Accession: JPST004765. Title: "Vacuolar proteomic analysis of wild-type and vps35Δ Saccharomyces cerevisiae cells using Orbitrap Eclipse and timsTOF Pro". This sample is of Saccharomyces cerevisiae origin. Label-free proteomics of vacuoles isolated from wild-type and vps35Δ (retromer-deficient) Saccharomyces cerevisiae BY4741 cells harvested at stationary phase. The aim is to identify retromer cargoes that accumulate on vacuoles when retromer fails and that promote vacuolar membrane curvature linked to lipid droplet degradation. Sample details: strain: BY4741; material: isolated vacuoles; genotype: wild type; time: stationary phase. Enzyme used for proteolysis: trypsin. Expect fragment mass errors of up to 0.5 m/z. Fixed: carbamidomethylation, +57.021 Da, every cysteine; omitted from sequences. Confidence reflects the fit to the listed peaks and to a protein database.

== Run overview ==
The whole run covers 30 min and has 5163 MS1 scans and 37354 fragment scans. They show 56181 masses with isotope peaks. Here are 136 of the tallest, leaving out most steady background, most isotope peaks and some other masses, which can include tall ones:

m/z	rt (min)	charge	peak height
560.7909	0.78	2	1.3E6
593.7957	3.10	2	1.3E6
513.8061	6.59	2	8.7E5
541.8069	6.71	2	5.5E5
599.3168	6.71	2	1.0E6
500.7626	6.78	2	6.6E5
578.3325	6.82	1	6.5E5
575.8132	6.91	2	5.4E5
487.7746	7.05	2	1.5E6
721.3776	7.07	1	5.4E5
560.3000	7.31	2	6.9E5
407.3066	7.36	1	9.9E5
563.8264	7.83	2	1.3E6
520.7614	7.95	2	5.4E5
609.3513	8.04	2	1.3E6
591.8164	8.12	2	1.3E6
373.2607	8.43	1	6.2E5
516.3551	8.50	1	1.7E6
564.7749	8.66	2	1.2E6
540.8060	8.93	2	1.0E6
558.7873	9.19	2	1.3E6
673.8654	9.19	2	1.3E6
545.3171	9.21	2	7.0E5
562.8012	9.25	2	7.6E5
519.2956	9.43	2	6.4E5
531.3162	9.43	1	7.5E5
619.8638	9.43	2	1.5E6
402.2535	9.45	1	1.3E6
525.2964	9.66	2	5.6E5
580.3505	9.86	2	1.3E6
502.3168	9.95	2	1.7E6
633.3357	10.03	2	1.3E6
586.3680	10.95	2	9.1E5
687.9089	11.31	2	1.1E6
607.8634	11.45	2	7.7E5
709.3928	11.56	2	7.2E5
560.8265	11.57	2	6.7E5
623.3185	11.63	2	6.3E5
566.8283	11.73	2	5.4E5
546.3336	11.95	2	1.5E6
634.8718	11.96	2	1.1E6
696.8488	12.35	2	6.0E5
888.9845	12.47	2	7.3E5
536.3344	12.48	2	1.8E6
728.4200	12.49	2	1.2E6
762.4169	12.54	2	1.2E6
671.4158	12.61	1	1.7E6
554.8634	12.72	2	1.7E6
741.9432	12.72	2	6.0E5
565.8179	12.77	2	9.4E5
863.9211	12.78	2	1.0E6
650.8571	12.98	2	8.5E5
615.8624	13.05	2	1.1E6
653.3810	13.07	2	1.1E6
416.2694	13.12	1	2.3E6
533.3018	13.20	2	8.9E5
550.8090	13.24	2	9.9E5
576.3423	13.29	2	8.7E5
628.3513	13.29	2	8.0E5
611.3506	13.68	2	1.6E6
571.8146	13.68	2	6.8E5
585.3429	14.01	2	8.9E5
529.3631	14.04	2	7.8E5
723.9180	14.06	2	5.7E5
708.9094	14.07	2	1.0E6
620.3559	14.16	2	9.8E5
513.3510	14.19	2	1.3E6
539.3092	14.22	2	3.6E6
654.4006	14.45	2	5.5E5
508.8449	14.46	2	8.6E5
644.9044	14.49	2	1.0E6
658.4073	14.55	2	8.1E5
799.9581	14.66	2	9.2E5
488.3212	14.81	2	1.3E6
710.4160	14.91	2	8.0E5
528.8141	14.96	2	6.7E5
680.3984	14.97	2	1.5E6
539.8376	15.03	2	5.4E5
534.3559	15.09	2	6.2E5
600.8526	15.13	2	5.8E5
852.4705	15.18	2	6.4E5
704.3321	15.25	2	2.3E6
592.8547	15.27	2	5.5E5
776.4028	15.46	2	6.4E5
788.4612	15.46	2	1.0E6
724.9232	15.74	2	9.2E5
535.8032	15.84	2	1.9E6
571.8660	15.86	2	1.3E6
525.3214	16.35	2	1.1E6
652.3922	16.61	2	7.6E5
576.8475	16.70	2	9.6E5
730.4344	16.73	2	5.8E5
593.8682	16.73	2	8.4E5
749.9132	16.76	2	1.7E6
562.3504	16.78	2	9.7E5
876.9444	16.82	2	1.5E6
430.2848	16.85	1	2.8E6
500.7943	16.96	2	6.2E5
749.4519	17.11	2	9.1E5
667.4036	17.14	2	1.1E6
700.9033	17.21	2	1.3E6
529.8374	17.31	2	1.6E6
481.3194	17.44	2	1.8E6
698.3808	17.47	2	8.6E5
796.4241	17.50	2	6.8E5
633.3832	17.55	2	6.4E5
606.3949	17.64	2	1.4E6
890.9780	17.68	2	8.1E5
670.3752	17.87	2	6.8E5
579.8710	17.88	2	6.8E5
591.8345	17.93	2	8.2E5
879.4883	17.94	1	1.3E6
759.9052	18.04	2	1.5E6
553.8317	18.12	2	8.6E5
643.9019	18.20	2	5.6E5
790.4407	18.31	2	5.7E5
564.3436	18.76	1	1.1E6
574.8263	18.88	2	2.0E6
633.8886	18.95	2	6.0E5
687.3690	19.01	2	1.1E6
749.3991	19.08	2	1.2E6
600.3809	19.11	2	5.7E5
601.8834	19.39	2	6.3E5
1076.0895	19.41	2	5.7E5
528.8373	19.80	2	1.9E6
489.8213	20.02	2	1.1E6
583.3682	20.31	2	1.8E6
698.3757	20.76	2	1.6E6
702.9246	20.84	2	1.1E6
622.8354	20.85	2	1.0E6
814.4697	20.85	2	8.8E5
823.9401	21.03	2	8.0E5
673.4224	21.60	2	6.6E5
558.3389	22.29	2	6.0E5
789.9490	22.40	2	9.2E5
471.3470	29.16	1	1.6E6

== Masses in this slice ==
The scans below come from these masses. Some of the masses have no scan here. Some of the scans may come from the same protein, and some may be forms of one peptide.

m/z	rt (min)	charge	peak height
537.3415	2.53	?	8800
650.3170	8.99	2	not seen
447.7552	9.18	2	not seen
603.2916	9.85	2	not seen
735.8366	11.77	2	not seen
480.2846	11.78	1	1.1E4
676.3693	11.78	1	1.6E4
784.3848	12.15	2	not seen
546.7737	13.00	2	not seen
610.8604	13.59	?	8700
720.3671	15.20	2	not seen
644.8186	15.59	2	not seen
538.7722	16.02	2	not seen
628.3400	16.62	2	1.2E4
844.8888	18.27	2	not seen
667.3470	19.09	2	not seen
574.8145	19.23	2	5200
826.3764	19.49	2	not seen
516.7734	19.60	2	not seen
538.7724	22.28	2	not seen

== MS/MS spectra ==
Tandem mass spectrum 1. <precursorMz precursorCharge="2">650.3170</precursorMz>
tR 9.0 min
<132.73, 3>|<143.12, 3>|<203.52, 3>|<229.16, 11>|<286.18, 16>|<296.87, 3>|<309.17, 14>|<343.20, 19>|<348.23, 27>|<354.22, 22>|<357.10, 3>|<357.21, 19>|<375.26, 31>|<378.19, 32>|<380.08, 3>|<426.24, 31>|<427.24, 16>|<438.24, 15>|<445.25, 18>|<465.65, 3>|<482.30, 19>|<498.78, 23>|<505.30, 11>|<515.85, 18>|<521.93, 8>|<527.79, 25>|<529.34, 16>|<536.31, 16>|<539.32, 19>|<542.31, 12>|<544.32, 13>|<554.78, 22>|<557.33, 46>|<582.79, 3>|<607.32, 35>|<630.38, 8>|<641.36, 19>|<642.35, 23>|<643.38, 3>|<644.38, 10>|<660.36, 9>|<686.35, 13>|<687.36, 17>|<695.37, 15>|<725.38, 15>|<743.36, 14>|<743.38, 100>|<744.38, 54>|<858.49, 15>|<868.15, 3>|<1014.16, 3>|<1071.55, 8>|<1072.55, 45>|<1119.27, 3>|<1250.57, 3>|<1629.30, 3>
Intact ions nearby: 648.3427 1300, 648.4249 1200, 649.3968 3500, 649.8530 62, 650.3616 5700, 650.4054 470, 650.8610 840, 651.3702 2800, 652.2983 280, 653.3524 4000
Matched peaks: y3 at 348.23, y5 at 542.31, y7 at 686.35, y8 at 743.38, y12 at 1071.55, y12^2 at 536.31, b2 at 229.16, b3 at 286.18, b4 at 343.20, b6 at 557.33, y8-18 at 725.38, y11-18^2 at 498.78, b5-18 at 426.24, b6-18 at 539.32, a6 at 529.34, precursor-18^2 at 641.36, y8+i at 744.38
Likeliest peptide: DLGGTLGGSGHNSK
Match confidence: almost certain, 99%
From: Peroxisomal hydratase-dehydrogenase-epimerase (FOX2, Q02207)

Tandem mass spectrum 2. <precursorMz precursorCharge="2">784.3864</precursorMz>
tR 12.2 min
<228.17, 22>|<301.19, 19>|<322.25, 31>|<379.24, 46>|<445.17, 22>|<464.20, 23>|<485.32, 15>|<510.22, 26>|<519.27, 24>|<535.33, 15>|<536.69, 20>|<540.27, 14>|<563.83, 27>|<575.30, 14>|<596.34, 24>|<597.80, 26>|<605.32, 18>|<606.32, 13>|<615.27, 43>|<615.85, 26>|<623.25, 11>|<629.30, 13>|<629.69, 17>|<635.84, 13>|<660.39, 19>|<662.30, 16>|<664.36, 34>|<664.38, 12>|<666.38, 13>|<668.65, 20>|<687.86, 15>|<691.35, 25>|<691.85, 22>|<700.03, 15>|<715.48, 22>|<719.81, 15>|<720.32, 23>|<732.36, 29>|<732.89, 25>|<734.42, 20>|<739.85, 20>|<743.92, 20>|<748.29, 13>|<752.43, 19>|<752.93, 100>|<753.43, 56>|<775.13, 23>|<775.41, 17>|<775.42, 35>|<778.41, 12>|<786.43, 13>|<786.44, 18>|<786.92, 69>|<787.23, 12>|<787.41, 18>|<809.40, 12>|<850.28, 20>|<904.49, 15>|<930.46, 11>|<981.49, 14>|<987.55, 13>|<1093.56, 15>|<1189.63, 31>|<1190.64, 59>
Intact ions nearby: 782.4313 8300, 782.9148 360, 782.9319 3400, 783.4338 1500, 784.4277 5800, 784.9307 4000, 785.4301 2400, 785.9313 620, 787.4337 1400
Matched peaks: y4 at 535.33, y5 at 664.36, y10 at 1189.63, b3 at 379.24, b5 at 605.32, b6 at 734.42, b8 at 904.49, precursor-18^2 at 775.42
Likeliest peptide: SYKPEEGIEQLM[Oxidation]K
Match confidence: less likely, 35%
Also possible: other - more likely than not, 65%
From: Myosin tail region-interacting protein MTI1 (BBC1, P47068), if the peptide is right

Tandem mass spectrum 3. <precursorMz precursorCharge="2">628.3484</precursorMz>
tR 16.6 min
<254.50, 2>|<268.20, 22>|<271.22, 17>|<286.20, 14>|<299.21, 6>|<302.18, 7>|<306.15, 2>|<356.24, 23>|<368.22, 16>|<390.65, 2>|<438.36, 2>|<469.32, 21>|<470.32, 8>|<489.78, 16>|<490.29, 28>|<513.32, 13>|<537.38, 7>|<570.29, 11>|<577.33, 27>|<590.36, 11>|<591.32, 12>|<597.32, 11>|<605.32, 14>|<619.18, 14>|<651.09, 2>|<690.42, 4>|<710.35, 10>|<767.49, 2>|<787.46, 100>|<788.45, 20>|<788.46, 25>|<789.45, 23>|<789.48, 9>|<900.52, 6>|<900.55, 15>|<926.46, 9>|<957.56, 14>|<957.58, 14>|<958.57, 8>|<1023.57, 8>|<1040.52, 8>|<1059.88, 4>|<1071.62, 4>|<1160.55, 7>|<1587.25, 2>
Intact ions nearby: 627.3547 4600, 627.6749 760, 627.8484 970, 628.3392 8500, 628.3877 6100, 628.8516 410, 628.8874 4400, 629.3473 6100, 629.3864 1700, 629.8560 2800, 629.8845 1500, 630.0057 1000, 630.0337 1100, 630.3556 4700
Matched peaks: y4 at 490.29, y5 at 577.33, y6 at 690.42, y7 at 787.46, y8 at 900.55, y9 at 957.56, b4 at 299.21, b5 at 356.24, b6 at 469.32, a4 at 271.22, precursor-18^2 at 619.18, y7+i at 788.45
Likeliest peptide: GAAVGIPLSDVEK
Match confidence: more likely than not, 65%
Also possible: GAAVGLPLSDVEK - less likely, 30%
These differ only by I and L, which have the same mass.
From: Bifunctional purine biosynthesis protein ADE17 (ADE17, P38009)

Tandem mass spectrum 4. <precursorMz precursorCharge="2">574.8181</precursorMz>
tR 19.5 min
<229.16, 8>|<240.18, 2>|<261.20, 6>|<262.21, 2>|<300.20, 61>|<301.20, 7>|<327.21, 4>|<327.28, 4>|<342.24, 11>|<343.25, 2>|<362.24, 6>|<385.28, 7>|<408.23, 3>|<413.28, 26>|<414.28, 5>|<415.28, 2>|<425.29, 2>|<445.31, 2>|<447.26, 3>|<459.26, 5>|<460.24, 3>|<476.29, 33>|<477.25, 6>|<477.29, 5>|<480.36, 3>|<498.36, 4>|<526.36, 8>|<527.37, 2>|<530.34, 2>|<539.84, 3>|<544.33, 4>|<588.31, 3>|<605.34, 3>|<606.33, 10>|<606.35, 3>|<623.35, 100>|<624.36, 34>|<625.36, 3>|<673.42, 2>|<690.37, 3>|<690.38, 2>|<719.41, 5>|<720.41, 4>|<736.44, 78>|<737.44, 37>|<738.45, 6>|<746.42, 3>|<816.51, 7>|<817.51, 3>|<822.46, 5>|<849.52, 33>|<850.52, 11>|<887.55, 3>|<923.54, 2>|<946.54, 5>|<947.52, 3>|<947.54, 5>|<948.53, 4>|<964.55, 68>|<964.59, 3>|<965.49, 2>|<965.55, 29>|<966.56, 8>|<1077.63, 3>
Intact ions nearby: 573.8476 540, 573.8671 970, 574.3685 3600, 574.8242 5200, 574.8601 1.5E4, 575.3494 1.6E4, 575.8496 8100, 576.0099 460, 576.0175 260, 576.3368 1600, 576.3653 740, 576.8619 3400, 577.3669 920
Matched peaks: y4 at 476.29, y5 at 623.35, y6 at 736.44, y7 at 849.52, y7^2 at 425.29, y8 at 964.55, b3 at 300.20, b4 at 413.28, b5 at 526.36, b6 at 673.42, y4-17 at 459.26, y5-18 at 605.34, y5-17 at 606.33, y6-17 at 719.41, y8-18 at 946.54, y8-17 at 947.54, a4 at 385.28, a5 at 498.36, b4+i at 414.28, y4+i at 477.25, b5+i at 527.37, y5+i at 624.36, y6+i at 737.44, y7+i at 850.52, y8-17+i at 948.53
Likeliest peptide: LADILM[Oxidation]EVTK
Match confidence: highly likely, 90%
From: Protein SPH1 (SPH1, Q06160)

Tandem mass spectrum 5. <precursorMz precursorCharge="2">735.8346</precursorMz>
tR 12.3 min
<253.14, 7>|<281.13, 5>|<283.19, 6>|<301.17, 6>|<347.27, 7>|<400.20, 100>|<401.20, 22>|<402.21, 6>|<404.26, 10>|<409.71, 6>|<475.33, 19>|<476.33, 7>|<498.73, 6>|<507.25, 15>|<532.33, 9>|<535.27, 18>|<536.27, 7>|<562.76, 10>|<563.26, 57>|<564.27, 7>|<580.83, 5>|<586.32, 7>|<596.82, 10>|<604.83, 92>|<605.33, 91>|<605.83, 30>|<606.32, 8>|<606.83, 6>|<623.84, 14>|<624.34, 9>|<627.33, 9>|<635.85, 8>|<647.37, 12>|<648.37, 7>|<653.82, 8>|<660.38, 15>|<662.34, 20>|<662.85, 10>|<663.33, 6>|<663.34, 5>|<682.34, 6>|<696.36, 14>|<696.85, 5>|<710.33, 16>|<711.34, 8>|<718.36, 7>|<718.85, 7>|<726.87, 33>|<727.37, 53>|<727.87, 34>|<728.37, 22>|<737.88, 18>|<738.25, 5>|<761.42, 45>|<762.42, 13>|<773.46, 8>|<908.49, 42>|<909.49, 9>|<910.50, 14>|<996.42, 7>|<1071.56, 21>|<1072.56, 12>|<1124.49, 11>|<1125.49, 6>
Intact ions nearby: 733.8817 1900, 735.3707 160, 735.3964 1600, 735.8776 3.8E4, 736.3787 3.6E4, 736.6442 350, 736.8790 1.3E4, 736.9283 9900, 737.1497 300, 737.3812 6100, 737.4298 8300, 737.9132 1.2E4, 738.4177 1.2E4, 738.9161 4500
Matched peaks: y3 at 347.27, y4 at 475.33, y6 at 647.37, y7 at 761.42, y8 at 908.49, y9 at 1071.56, y10^2 at 604.83, y11^2 at 662.34, b3 at 400.20, b4 at 563.26, b5 at 710.33, b8 at 996.42, b8^2 at 498.73, b9 at 1124.49, b9^2 at 562.76, a4 at 535.27, a5 at 682.34, precursor-18^2 at 726.87, b3+i at 401.20, y4+i at 476.33, b4+i at 564.27, b5+i at 711.34, y7+i at 762.42, y8+i at 909.49, y9+i at 1072.56, b9+i at 1125.49
Likeliest peptide: FDHYFNGDQISK
Match confidence: almost certain, 99%
From: Vacuolar transporter chaperone complex subunit 4 (VTC4, P47075)

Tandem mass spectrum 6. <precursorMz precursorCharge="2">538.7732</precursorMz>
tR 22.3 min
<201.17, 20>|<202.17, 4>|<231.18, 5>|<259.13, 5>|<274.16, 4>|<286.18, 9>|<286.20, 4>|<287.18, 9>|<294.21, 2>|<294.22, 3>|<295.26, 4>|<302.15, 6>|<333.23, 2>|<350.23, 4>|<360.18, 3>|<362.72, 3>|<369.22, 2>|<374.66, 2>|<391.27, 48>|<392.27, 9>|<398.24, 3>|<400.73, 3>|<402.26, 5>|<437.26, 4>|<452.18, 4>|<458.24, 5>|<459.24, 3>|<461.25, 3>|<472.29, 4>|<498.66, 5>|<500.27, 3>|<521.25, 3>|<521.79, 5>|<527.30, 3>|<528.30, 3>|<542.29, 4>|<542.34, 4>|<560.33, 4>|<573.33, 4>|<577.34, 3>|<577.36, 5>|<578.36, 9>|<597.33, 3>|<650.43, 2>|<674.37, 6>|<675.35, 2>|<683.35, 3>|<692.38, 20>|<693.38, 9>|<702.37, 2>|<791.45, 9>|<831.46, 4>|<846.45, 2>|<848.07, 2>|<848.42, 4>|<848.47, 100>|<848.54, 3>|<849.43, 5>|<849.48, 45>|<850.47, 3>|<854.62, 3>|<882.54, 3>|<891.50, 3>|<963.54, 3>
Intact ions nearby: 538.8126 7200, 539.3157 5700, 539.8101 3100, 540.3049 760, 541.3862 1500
Matched peaks: y2 at 294.22, y3 at 391.27, y4 at 577.36, y5 at 692.38, y6 at 791.45, y7 at 848.47, b3 at 286.18, b5 at 500.27, y4-17 at 560.33, y5-18 at 674.37, y7-17 at 831.46, a2 at 201.17, y3+i at 392.27, y5+i at 693.38
Likeliest peptide: DIGVDWPFK
Match confidence: almost certain, 99%
From: Vacuolar transporter chaperone complex subunit 4 (VTC4, P47075)

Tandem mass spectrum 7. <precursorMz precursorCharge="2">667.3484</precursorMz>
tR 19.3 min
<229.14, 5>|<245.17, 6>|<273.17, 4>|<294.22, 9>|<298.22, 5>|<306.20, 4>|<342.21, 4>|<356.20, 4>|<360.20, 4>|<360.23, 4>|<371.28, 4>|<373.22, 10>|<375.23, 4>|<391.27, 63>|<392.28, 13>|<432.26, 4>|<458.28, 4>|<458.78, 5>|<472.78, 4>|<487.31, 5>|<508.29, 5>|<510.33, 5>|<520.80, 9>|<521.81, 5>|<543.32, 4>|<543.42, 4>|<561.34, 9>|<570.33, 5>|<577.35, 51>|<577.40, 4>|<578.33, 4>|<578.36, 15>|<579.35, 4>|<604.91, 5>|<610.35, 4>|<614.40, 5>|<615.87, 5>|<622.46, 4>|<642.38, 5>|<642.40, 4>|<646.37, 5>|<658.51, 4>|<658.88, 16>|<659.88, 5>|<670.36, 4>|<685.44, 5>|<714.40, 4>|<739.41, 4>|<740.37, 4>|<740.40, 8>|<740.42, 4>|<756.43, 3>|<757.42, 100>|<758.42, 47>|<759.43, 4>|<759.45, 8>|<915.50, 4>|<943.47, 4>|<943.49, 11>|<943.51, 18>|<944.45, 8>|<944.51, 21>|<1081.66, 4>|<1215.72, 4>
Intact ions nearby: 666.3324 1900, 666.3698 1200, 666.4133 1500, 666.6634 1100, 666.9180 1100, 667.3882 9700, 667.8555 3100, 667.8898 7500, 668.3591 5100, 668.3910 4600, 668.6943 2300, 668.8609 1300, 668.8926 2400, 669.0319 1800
Compared with scan 6, the neutral mass is about 257.15 Da heavier. The peaks in common include scan 6's y2, y3 and y4. Shifted by that mass: scan 6's b3 to 543.32 (b5 here), b5 to 757.42 (b7 here).
Matched peaks: y2 at 294.22, y3 at 391.27, y4 at 577.35, b3 at 373.22, b5 at 543.32, b6 at 642.38, b7 at 757.42, b8 at 943.51, b9^2 at 520.80, y8-17 at 944.51, b3-17 at 356.20, b7-18 at 739.41, b7-17 at 740.40, a4 at 458.28, a6 at 614.40, a8 at 915.50, precursor-18^2 at 658.51, y3+i at 392.28, b7+i at 758.42
Likeliest peptide: RTDIGVDWPFK
Match confidence: almost certain, 99%
From: Vacuolar transporter chaperone complex subunit 4 (VTC4, P47075)

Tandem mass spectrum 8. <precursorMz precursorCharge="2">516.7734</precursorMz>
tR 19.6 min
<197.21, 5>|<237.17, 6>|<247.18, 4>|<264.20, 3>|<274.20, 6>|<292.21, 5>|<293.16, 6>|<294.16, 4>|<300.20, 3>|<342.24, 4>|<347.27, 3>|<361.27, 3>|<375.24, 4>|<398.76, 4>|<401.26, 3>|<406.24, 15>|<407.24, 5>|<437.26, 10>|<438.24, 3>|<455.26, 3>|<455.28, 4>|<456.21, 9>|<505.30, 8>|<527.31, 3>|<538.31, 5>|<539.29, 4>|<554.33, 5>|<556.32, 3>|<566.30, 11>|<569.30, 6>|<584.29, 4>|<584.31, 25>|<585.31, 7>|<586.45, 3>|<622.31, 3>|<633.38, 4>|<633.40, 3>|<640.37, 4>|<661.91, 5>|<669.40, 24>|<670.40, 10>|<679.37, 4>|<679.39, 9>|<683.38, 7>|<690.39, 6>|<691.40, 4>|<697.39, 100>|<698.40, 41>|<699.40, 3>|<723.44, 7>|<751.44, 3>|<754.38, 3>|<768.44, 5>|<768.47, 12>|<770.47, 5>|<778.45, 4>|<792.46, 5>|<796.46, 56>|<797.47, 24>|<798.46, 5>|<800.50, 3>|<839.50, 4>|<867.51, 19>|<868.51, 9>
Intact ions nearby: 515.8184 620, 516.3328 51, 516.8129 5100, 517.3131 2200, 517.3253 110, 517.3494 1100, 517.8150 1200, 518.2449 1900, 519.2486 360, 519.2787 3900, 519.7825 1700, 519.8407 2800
Matched peaks: y2 at 237.17, b2 at 292.21, b3 at 455.28, b4 at 584.31, b5 at 697.39, b6 at 796.46, b7 at 867.51, y6-18 at 723.44, b2-18 at 274.20, b3-18 at 437.26, b4-18 at 566.30, b5-18 at 679.39, b6-18 at 778.45, a2 at 264.20, a4 at 556.32, a5 at 669.40, a6 at 768.47, a7 at 839.50, b4+i at 585.31, b5+i at 698.40, b6+i at 797.47, b7+i at 868.51
Likeliest peptide: KYYEIVAF
Match confidence: almost certain, 99%
From: Vacuolar transporter chaperone complex subunit 4 (VTC4, P47075)

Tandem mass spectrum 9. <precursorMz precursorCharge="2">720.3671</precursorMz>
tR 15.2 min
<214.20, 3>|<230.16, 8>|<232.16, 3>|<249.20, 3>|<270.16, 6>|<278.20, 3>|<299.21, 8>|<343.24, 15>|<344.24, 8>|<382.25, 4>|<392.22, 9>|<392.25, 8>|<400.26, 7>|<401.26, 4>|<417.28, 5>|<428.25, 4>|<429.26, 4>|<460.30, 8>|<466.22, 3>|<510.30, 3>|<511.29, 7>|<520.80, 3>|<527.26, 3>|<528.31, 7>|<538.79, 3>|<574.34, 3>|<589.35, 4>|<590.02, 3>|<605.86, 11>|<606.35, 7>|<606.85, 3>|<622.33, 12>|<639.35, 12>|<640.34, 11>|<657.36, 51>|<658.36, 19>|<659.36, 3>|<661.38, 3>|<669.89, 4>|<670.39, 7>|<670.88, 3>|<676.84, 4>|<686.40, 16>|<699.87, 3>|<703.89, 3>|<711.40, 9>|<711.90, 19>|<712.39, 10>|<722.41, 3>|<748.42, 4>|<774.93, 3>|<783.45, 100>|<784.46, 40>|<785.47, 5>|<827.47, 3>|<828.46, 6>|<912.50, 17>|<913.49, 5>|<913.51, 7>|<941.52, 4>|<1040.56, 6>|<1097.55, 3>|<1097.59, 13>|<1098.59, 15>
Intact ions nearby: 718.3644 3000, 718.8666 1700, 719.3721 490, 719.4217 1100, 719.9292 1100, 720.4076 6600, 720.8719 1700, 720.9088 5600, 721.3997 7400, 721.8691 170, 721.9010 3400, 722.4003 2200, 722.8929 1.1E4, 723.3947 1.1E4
Matched peaks: y3 at 460.30, y4 at 589.35, y5 at 686.40, y6 at 783.45, y6^2 at 392.22, y7 at 912.50, y8 at 1040.56, y8^2 at 520.80, y9 at 1097.59, y10^2 at 605.86, y11^2 at 669.89, b2 at 230.16, b3 at 343.24, b4 at 400.26, b5 at 528.31, b6 at 657.36, b4-18 at 382.25, b5-18 at 510.30, b5-17 at 511.29, b6-18 at 639.35, precursor-18^2 at 711.40, b6+i at 658.36, y6+i at 784.46, y7+i at 913.49
Likeliest peptide: TQLGQEPPEWVR
Match confidence: almost certain, 99%
From: Vacuolar transporter chaperone complex subunit 4 (VTC4, P47075)

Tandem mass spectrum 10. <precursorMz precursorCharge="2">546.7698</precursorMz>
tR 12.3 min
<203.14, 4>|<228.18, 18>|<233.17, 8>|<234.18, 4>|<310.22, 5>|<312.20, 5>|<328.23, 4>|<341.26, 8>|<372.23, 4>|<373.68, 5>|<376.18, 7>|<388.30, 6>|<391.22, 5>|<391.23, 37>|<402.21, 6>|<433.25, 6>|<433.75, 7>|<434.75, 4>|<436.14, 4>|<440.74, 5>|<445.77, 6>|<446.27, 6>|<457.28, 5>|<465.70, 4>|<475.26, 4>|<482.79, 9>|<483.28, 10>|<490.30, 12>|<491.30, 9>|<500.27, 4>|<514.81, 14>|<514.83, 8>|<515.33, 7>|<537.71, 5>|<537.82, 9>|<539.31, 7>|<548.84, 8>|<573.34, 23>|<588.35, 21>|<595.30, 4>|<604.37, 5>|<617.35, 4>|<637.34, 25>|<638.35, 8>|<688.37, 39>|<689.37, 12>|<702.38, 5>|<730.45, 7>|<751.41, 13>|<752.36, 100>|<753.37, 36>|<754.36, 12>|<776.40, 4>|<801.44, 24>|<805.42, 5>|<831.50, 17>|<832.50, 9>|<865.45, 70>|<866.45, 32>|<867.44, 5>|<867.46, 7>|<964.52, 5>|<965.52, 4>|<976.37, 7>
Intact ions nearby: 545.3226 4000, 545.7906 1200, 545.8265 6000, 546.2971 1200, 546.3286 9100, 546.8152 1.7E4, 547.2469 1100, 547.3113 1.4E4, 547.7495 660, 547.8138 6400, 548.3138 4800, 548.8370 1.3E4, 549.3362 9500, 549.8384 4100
Matched peaks: y3 at 391.23, y4 at 490.30, y5 at 637.34, y6 at 752.36, y7 at 865.45, y7^2 at 433.25, y8 at 964.52, y8^2 at 482.79, b3 at 228.18, b4 at 341.26, b7 at 702.38, precursor-18^2 at 537.82, y5+i at 638.35, y6+i at 753.37, y7+i at 866.45
Likeliest peptide: GAVLDM[Oxidation]VTDR
Match confidence: almost certain, 99%
From: CDP-diacylglycerol--inositol 3-phosphatidyltransferase (PIS1, P06197)

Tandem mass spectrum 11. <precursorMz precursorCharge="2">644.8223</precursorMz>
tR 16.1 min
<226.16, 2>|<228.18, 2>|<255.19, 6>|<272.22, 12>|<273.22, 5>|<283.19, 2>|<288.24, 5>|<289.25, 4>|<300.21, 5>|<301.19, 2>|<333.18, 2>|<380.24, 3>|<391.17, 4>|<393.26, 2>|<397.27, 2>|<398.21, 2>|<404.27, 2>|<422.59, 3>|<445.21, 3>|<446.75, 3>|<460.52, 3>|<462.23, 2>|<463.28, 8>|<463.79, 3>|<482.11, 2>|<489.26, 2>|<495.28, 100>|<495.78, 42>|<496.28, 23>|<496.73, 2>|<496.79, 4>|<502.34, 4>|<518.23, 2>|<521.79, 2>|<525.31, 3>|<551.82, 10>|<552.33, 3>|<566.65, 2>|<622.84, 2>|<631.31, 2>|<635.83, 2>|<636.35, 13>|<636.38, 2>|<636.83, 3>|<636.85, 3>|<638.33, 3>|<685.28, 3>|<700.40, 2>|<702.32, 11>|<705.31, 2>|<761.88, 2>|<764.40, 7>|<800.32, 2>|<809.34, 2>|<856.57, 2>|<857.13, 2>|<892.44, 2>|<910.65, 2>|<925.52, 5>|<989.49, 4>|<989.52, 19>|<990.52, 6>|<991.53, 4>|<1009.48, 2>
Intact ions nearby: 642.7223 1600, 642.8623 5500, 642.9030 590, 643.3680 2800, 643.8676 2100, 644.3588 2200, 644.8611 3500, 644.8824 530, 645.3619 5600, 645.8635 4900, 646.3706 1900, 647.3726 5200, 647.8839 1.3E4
Matched peaks: y2 at 288.24, y4 at 502.34, y6 at 764.40, y7^2 at 446.75, y8 at 989.52, y8^2 at 495.28, y9^2 at 551.82, b2 at 300.21, b3 at 397.27, b4 at 525.31, a2 at 272.22, precursor-18^2 at 635.83, y8+i at 990.52
Likeliest peptide: WLPQM[Oxidation]DVDIR
Match confidence: almost certain, 99%
From: Vacuolar transporter chaperone complex subunit 4 (VTC4, P47075)

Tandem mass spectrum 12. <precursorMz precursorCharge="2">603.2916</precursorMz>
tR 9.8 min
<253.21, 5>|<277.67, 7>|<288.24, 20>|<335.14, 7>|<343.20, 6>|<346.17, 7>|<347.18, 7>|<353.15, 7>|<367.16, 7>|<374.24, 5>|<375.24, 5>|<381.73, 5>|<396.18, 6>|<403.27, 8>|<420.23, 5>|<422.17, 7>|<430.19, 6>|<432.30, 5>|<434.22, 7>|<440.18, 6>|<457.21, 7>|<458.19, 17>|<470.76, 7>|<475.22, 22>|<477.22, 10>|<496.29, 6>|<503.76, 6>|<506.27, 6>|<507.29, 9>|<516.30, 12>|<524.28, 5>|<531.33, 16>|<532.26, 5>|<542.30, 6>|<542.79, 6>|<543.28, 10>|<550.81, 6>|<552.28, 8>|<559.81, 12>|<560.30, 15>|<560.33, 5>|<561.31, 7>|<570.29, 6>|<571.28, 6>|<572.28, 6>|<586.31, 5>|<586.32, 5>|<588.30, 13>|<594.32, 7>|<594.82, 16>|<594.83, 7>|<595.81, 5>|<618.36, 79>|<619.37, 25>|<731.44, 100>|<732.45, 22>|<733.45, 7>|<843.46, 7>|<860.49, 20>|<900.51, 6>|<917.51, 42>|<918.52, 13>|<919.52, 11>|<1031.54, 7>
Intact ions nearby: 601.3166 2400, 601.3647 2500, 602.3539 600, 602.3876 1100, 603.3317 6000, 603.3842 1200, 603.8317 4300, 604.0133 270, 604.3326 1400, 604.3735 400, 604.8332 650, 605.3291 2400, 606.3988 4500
Matched peaks: y2 at 288.24, y3 at 403.27, y4 at 531.33, y5 at 618.36, y6 at 731.44, y7 at 860.49, y8 at 917.51, y9^2 at 516.30, y10^2 at 559.81, b4 at 346.17, b5 at 475.22, b6 at 588.30, y7-17 at 843.46, y9-18^2 at 507.29, b5-18 at 457.21, b5-17 at 458.19, b6-18 at 570.29, b6-17 at 571.28, precursor-18^2 at 594.32, y4+i at 532.26, y5+i at 619.37, y6+i at 732.45, y8+i at 918.52
Likeliest peptide: SSNGEISQDLR
Match confidence: almost certain, 99%
From: Bifunctional purine biosynthesis protein ADE17 (ADE17, P38009)

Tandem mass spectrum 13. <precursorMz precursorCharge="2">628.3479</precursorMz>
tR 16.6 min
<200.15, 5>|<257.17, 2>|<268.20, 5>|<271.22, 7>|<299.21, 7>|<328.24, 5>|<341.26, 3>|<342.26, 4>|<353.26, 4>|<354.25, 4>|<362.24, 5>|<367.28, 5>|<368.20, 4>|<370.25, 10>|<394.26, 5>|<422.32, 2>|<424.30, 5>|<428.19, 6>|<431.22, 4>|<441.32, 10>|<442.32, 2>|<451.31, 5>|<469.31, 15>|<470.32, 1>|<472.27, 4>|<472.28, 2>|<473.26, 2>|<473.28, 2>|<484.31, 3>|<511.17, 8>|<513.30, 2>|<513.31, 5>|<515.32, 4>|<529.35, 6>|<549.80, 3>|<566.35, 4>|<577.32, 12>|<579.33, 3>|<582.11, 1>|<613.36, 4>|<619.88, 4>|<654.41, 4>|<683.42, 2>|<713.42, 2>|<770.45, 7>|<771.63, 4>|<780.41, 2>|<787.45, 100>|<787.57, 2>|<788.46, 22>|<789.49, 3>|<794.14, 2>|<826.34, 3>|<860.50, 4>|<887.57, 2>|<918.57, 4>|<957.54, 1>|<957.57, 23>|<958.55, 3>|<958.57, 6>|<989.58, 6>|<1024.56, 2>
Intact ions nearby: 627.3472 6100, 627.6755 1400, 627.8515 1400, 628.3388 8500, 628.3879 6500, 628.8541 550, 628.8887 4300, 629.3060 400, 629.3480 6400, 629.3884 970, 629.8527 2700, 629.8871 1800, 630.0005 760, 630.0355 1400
Matched peaks: y5 at 577.32, y7 at 787.45, y7^2 at 394.26, y9 at 957.57, b3 at 200.15, b4 at 299.21, b6 at 469.31, b7 at 566.35, y4-18 at 472.27, y7-17 at 770.45, b6-18 at 451.31, a4 at 271.22, a5 at 328.24, a6 at 441.32, b6+i at 470.32, y7-17+i at 771.63, y9+i at 958.55
Likeliest peptide: GAAVGIPLSDVEK
Match confidence: about even, 45%
Also possible: GAAVGLPLSDVEK - less likely, 20%; other - less likely, 35%
These differ only by I and L, which have the same mass.
From: Bifunctional purine biosynthesis protein ADE17 (ADE17, P38009), if the peptide is right

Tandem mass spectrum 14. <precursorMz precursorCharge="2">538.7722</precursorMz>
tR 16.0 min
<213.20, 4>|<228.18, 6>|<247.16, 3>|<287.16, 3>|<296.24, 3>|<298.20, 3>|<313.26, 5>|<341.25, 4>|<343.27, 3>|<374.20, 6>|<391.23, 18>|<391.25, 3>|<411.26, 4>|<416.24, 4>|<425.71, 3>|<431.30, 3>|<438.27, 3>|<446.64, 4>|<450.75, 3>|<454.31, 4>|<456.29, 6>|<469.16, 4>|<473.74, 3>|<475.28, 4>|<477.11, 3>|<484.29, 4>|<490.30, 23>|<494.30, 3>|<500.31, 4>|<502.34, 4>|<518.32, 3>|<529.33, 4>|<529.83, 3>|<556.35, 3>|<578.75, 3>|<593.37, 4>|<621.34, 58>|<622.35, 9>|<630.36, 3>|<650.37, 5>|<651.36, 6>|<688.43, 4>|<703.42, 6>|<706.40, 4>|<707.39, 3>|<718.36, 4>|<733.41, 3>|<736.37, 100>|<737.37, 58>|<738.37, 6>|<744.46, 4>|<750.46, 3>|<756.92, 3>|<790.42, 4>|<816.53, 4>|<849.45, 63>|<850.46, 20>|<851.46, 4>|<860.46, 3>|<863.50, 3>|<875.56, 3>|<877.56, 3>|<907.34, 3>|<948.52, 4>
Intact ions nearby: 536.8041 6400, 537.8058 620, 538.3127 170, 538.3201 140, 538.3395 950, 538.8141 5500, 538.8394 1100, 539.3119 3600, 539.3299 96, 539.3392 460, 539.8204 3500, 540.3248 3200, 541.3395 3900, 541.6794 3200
Compared with scan 10, the neutral mass is about 16.00 Da lighter. The peaks in common include that scan's b3, b4, y3 and y4. Moved by the same mass: that scan's y5 to 621.34, y6 to 736.37, y7 to 849.45, y8 to 948.52.
Matched peaks: y3 at 391.23, y4 at 490.30, y5 at 621.34, y6 at 736.37, y7 at 849.45, y8 at 948.52, b3 at 228.18, b4 at 341.25, b5 at 456.29, y3-17 at 374.20, y6-18 at 718.36, b5-18 at 438.27, a4 at 313.26, y5+i at 622.35, y6+i at 737.37, y7+i at 850.46
Likeliest peptide: GAVLDMVTDR
Match confidence: almost certain, 99%
From: CDP-diacylglycerol--inositol 3-phosphatidyltransferase (PIS1, P06197)

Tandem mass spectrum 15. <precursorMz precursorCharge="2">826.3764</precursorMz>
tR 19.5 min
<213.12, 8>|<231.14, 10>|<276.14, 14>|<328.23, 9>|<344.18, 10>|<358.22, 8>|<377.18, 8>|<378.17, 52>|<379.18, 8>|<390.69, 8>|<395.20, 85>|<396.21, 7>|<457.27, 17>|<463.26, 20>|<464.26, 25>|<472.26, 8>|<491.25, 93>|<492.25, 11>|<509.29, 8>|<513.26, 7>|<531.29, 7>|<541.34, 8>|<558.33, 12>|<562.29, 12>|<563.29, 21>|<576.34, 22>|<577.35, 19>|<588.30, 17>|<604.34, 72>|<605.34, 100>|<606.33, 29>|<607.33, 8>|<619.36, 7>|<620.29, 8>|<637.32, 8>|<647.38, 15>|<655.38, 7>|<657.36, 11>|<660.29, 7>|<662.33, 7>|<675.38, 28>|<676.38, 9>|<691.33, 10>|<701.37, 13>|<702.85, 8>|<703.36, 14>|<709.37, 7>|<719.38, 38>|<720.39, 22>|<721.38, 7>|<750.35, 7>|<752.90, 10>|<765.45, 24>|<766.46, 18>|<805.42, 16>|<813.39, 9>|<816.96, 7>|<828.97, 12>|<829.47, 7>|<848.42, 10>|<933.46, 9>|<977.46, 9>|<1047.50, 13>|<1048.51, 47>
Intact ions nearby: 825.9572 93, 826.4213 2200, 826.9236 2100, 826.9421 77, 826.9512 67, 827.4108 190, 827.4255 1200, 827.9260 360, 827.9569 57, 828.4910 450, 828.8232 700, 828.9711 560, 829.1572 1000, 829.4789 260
Matched peaks: y3 at 395.20, y5 at 605.34, y6 at 719.38, y7 at 848.42, y8 at 977.46, y9 at 1048.51, b3 at 378.17, b4 at 491.25, b5 at 604.34, b6 at 675.38, b8 at 933.46, b9 at 1047.50, y2-17 at 231.14, y3-18 at 377.18, y5-17 at 588.30, y6-18 at 701.37, b6-18 at 657.36, a4 at 463.26, a5 at 576.34, a6 at 647.38, b3+i at 379.18, y3+i at 396.21, b4+i at 492.25, y5+i at 606.33, b6+i at 676.38, y6+i at 720.39
Likeliest peptide: FDDLIAEENPIM[Oxidation]QT
Match confidence: almost certain, 99%
From: Cytochrome b-c1 complex subunit 7, mitochondrial (QCR7, P00128)

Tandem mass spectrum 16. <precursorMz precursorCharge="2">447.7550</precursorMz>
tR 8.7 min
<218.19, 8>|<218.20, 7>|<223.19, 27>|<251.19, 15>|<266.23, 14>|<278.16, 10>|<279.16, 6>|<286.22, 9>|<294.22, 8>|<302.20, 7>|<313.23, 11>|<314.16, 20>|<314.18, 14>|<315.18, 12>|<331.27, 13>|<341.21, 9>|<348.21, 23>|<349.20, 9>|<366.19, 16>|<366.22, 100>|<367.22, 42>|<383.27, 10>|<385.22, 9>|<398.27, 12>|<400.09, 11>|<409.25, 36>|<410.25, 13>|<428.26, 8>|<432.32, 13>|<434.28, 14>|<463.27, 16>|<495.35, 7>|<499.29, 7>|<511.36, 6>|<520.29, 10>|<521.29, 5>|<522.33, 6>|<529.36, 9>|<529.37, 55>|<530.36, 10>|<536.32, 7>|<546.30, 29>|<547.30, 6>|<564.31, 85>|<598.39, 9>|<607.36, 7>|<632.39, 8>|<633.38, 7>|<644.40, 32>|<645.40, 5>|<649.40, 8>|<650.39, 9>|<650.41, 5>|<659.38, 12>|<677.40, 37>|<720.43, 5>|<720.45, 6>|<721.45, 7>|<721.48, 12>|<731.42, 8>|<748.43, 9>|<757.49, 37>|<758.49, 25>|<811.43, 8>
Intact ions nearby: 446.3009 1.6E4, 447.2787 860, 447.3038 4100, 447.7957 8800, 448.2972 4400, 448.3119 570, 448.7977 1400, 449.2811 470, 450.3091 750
Matched peaks: y2 at 218.19, y3 at 331.27, y4 at 432.32, y5 at 529.37, y6 at 644.40, y7 at 757.49, b2 at 251.19, b3 at 366.22, b4 at 463.27, b5 at 564.31, b6 at 677.40, b7 at 748.43, y3-18 at 313.23, y5-18 at 511.36, b3-18 at 348.21, b5-18 at 546.30, b6-18 at 659.38, a2 at 223.19, a5 at 536.32, a6 at 649.40, a7 at 720.45, y5+i at 530.36, y6+i at 645.40
Likeliest peptide: HIDPTLAK
Match confidence: almost certain, 99%
From: Peroxisomal hydratase-dehydrogenase-epimerase (FOX2, Q02207)

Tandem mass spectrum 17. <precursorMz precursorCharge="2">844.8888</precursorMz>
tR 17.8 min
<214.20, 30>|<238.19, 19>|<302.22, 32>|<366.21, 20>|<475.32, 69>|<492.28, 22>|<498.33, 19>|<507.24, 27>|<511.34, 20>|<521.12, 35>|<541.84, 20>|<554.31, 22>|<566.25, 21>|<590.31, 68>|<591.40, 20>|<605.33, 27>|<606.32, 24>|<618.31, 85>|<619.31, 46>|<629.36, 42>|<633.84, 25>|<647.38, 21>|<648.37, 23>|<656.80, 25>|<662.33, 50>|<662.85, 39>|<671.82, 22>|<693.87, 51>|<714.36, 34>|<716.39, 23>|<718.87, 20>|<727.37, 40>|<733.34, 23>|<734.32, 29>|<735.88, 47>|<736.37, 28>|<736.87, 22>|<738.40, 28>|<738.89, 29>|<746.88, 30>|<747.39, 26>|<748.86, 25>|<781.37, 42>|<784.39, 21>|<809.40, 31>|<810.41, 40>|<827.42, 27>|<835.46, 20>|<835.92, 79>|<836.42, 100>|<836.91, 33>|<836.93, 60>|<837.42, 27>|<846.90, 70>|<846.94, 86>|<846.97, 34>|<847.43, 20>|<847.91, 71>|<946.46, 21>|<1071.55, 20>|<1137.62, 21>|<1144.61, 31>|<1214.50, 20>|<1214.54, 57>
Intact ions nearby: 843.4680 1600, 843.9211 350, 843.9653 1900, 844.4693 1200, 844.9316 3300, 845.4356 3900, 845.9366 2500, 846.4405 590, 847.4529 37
Against scan 5, the neutral mass is about 218.11 Da heavier. Recurring here: that scan's y4, y6, y9 and y11^2. Shifted by that mass, divided by the ion's charge: scan 5's b3 to 618.31 (b5 here), b4 to 781.37 (b6 here), b8 to 1214.54 (b10 here), b9^2 to 671.82 (b11^2 here).
Matched peaks: y4 at 475.32, y5 at 590.31, y6 at 647.38, y9 at 1071.55, y11^2 at 662.33, y12^2 at 735.88, y13^2 at 809.40, b3 at 366.21, b5 at 618.31, b6 at 781.37, b10 at 1214.54, b11^2 at 671.82, precursor-18^2 at 835.92, y5+i at 591.40, b5+i at 619.31
Likeliest peptide: AFFDHYFNGDQISK
Match confidence: almost certain, 99%
From: Vacuolar transporter chaperone complex subunit 4 (VTC4, P47075)

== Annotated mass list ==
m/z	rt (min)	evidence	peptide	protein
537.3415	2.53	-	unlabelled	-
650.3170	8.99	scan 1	DLGGTLGGSGHNSK	FOX2
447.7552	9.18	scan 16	HIDPTLAK	FOX2
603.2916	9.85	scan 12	SSNGEISQDLR	ADE17
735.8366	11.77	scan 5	FDHYFNGDQISK	VTC4
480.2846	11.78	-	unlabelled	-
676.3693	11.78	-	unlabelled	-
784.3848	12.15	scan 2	SYKPEEGIEQLM[Oxidation]K (only a guess)	BBC1, if the peptide is right
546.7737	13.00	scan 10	GAVLDM[Oxidation]VTDR	PIS1
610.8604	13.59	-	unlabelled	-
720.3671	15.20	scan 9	TQLGQEPPEWVR	VTC4
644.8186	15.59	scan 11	WLPQM[Oxidation]DVDIR	VTC4
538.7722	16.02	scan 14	GAVLDMVTDR	PIS1
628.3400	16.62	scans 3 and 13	GAAVGIPLSDVEK (I or L uncertain)	ADE17
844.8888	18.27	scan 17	AFFDHYFNGDQISK	VTC4
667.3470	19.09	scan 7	RTDIGVDWPFK	VTC4
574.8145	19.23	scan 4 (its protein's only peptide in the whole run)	LADILM[Oxidation]EVTK	SPH1 (rests on one peptide)
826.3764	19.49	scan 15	FDDLIAEENPIM[Oxidation]QT	QCR7
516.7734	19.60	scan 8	KYYEIVAF	VTC4
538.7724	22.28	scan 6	DIGVDWPFK	VTC4

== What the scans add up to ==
- Scans 1 and 16: 2 peptides of Peroxisomal hydratase-dehydrogenase-epimerase (FOX2, Q02207). These scans cover residues 40-53 and 808-815 of its 900 residues.
- Scans 3 and 12: 2 peptides of Bifunctional purine biosynthesis protein ADE17 (ADE17, P38009). These scans cover residues 160-170 and 272-284 of its 592 residues. Scan 13 may belong here too.
- Scans 5, 6, 7, 8, 9, 11 and 17: 7 peptides of Vacuolar transporter chaperone complex subunit 4 (VTC4, P47075). These scans cover residues 400-410, 431-442, 477-486 and 575-594 of its 721 residues.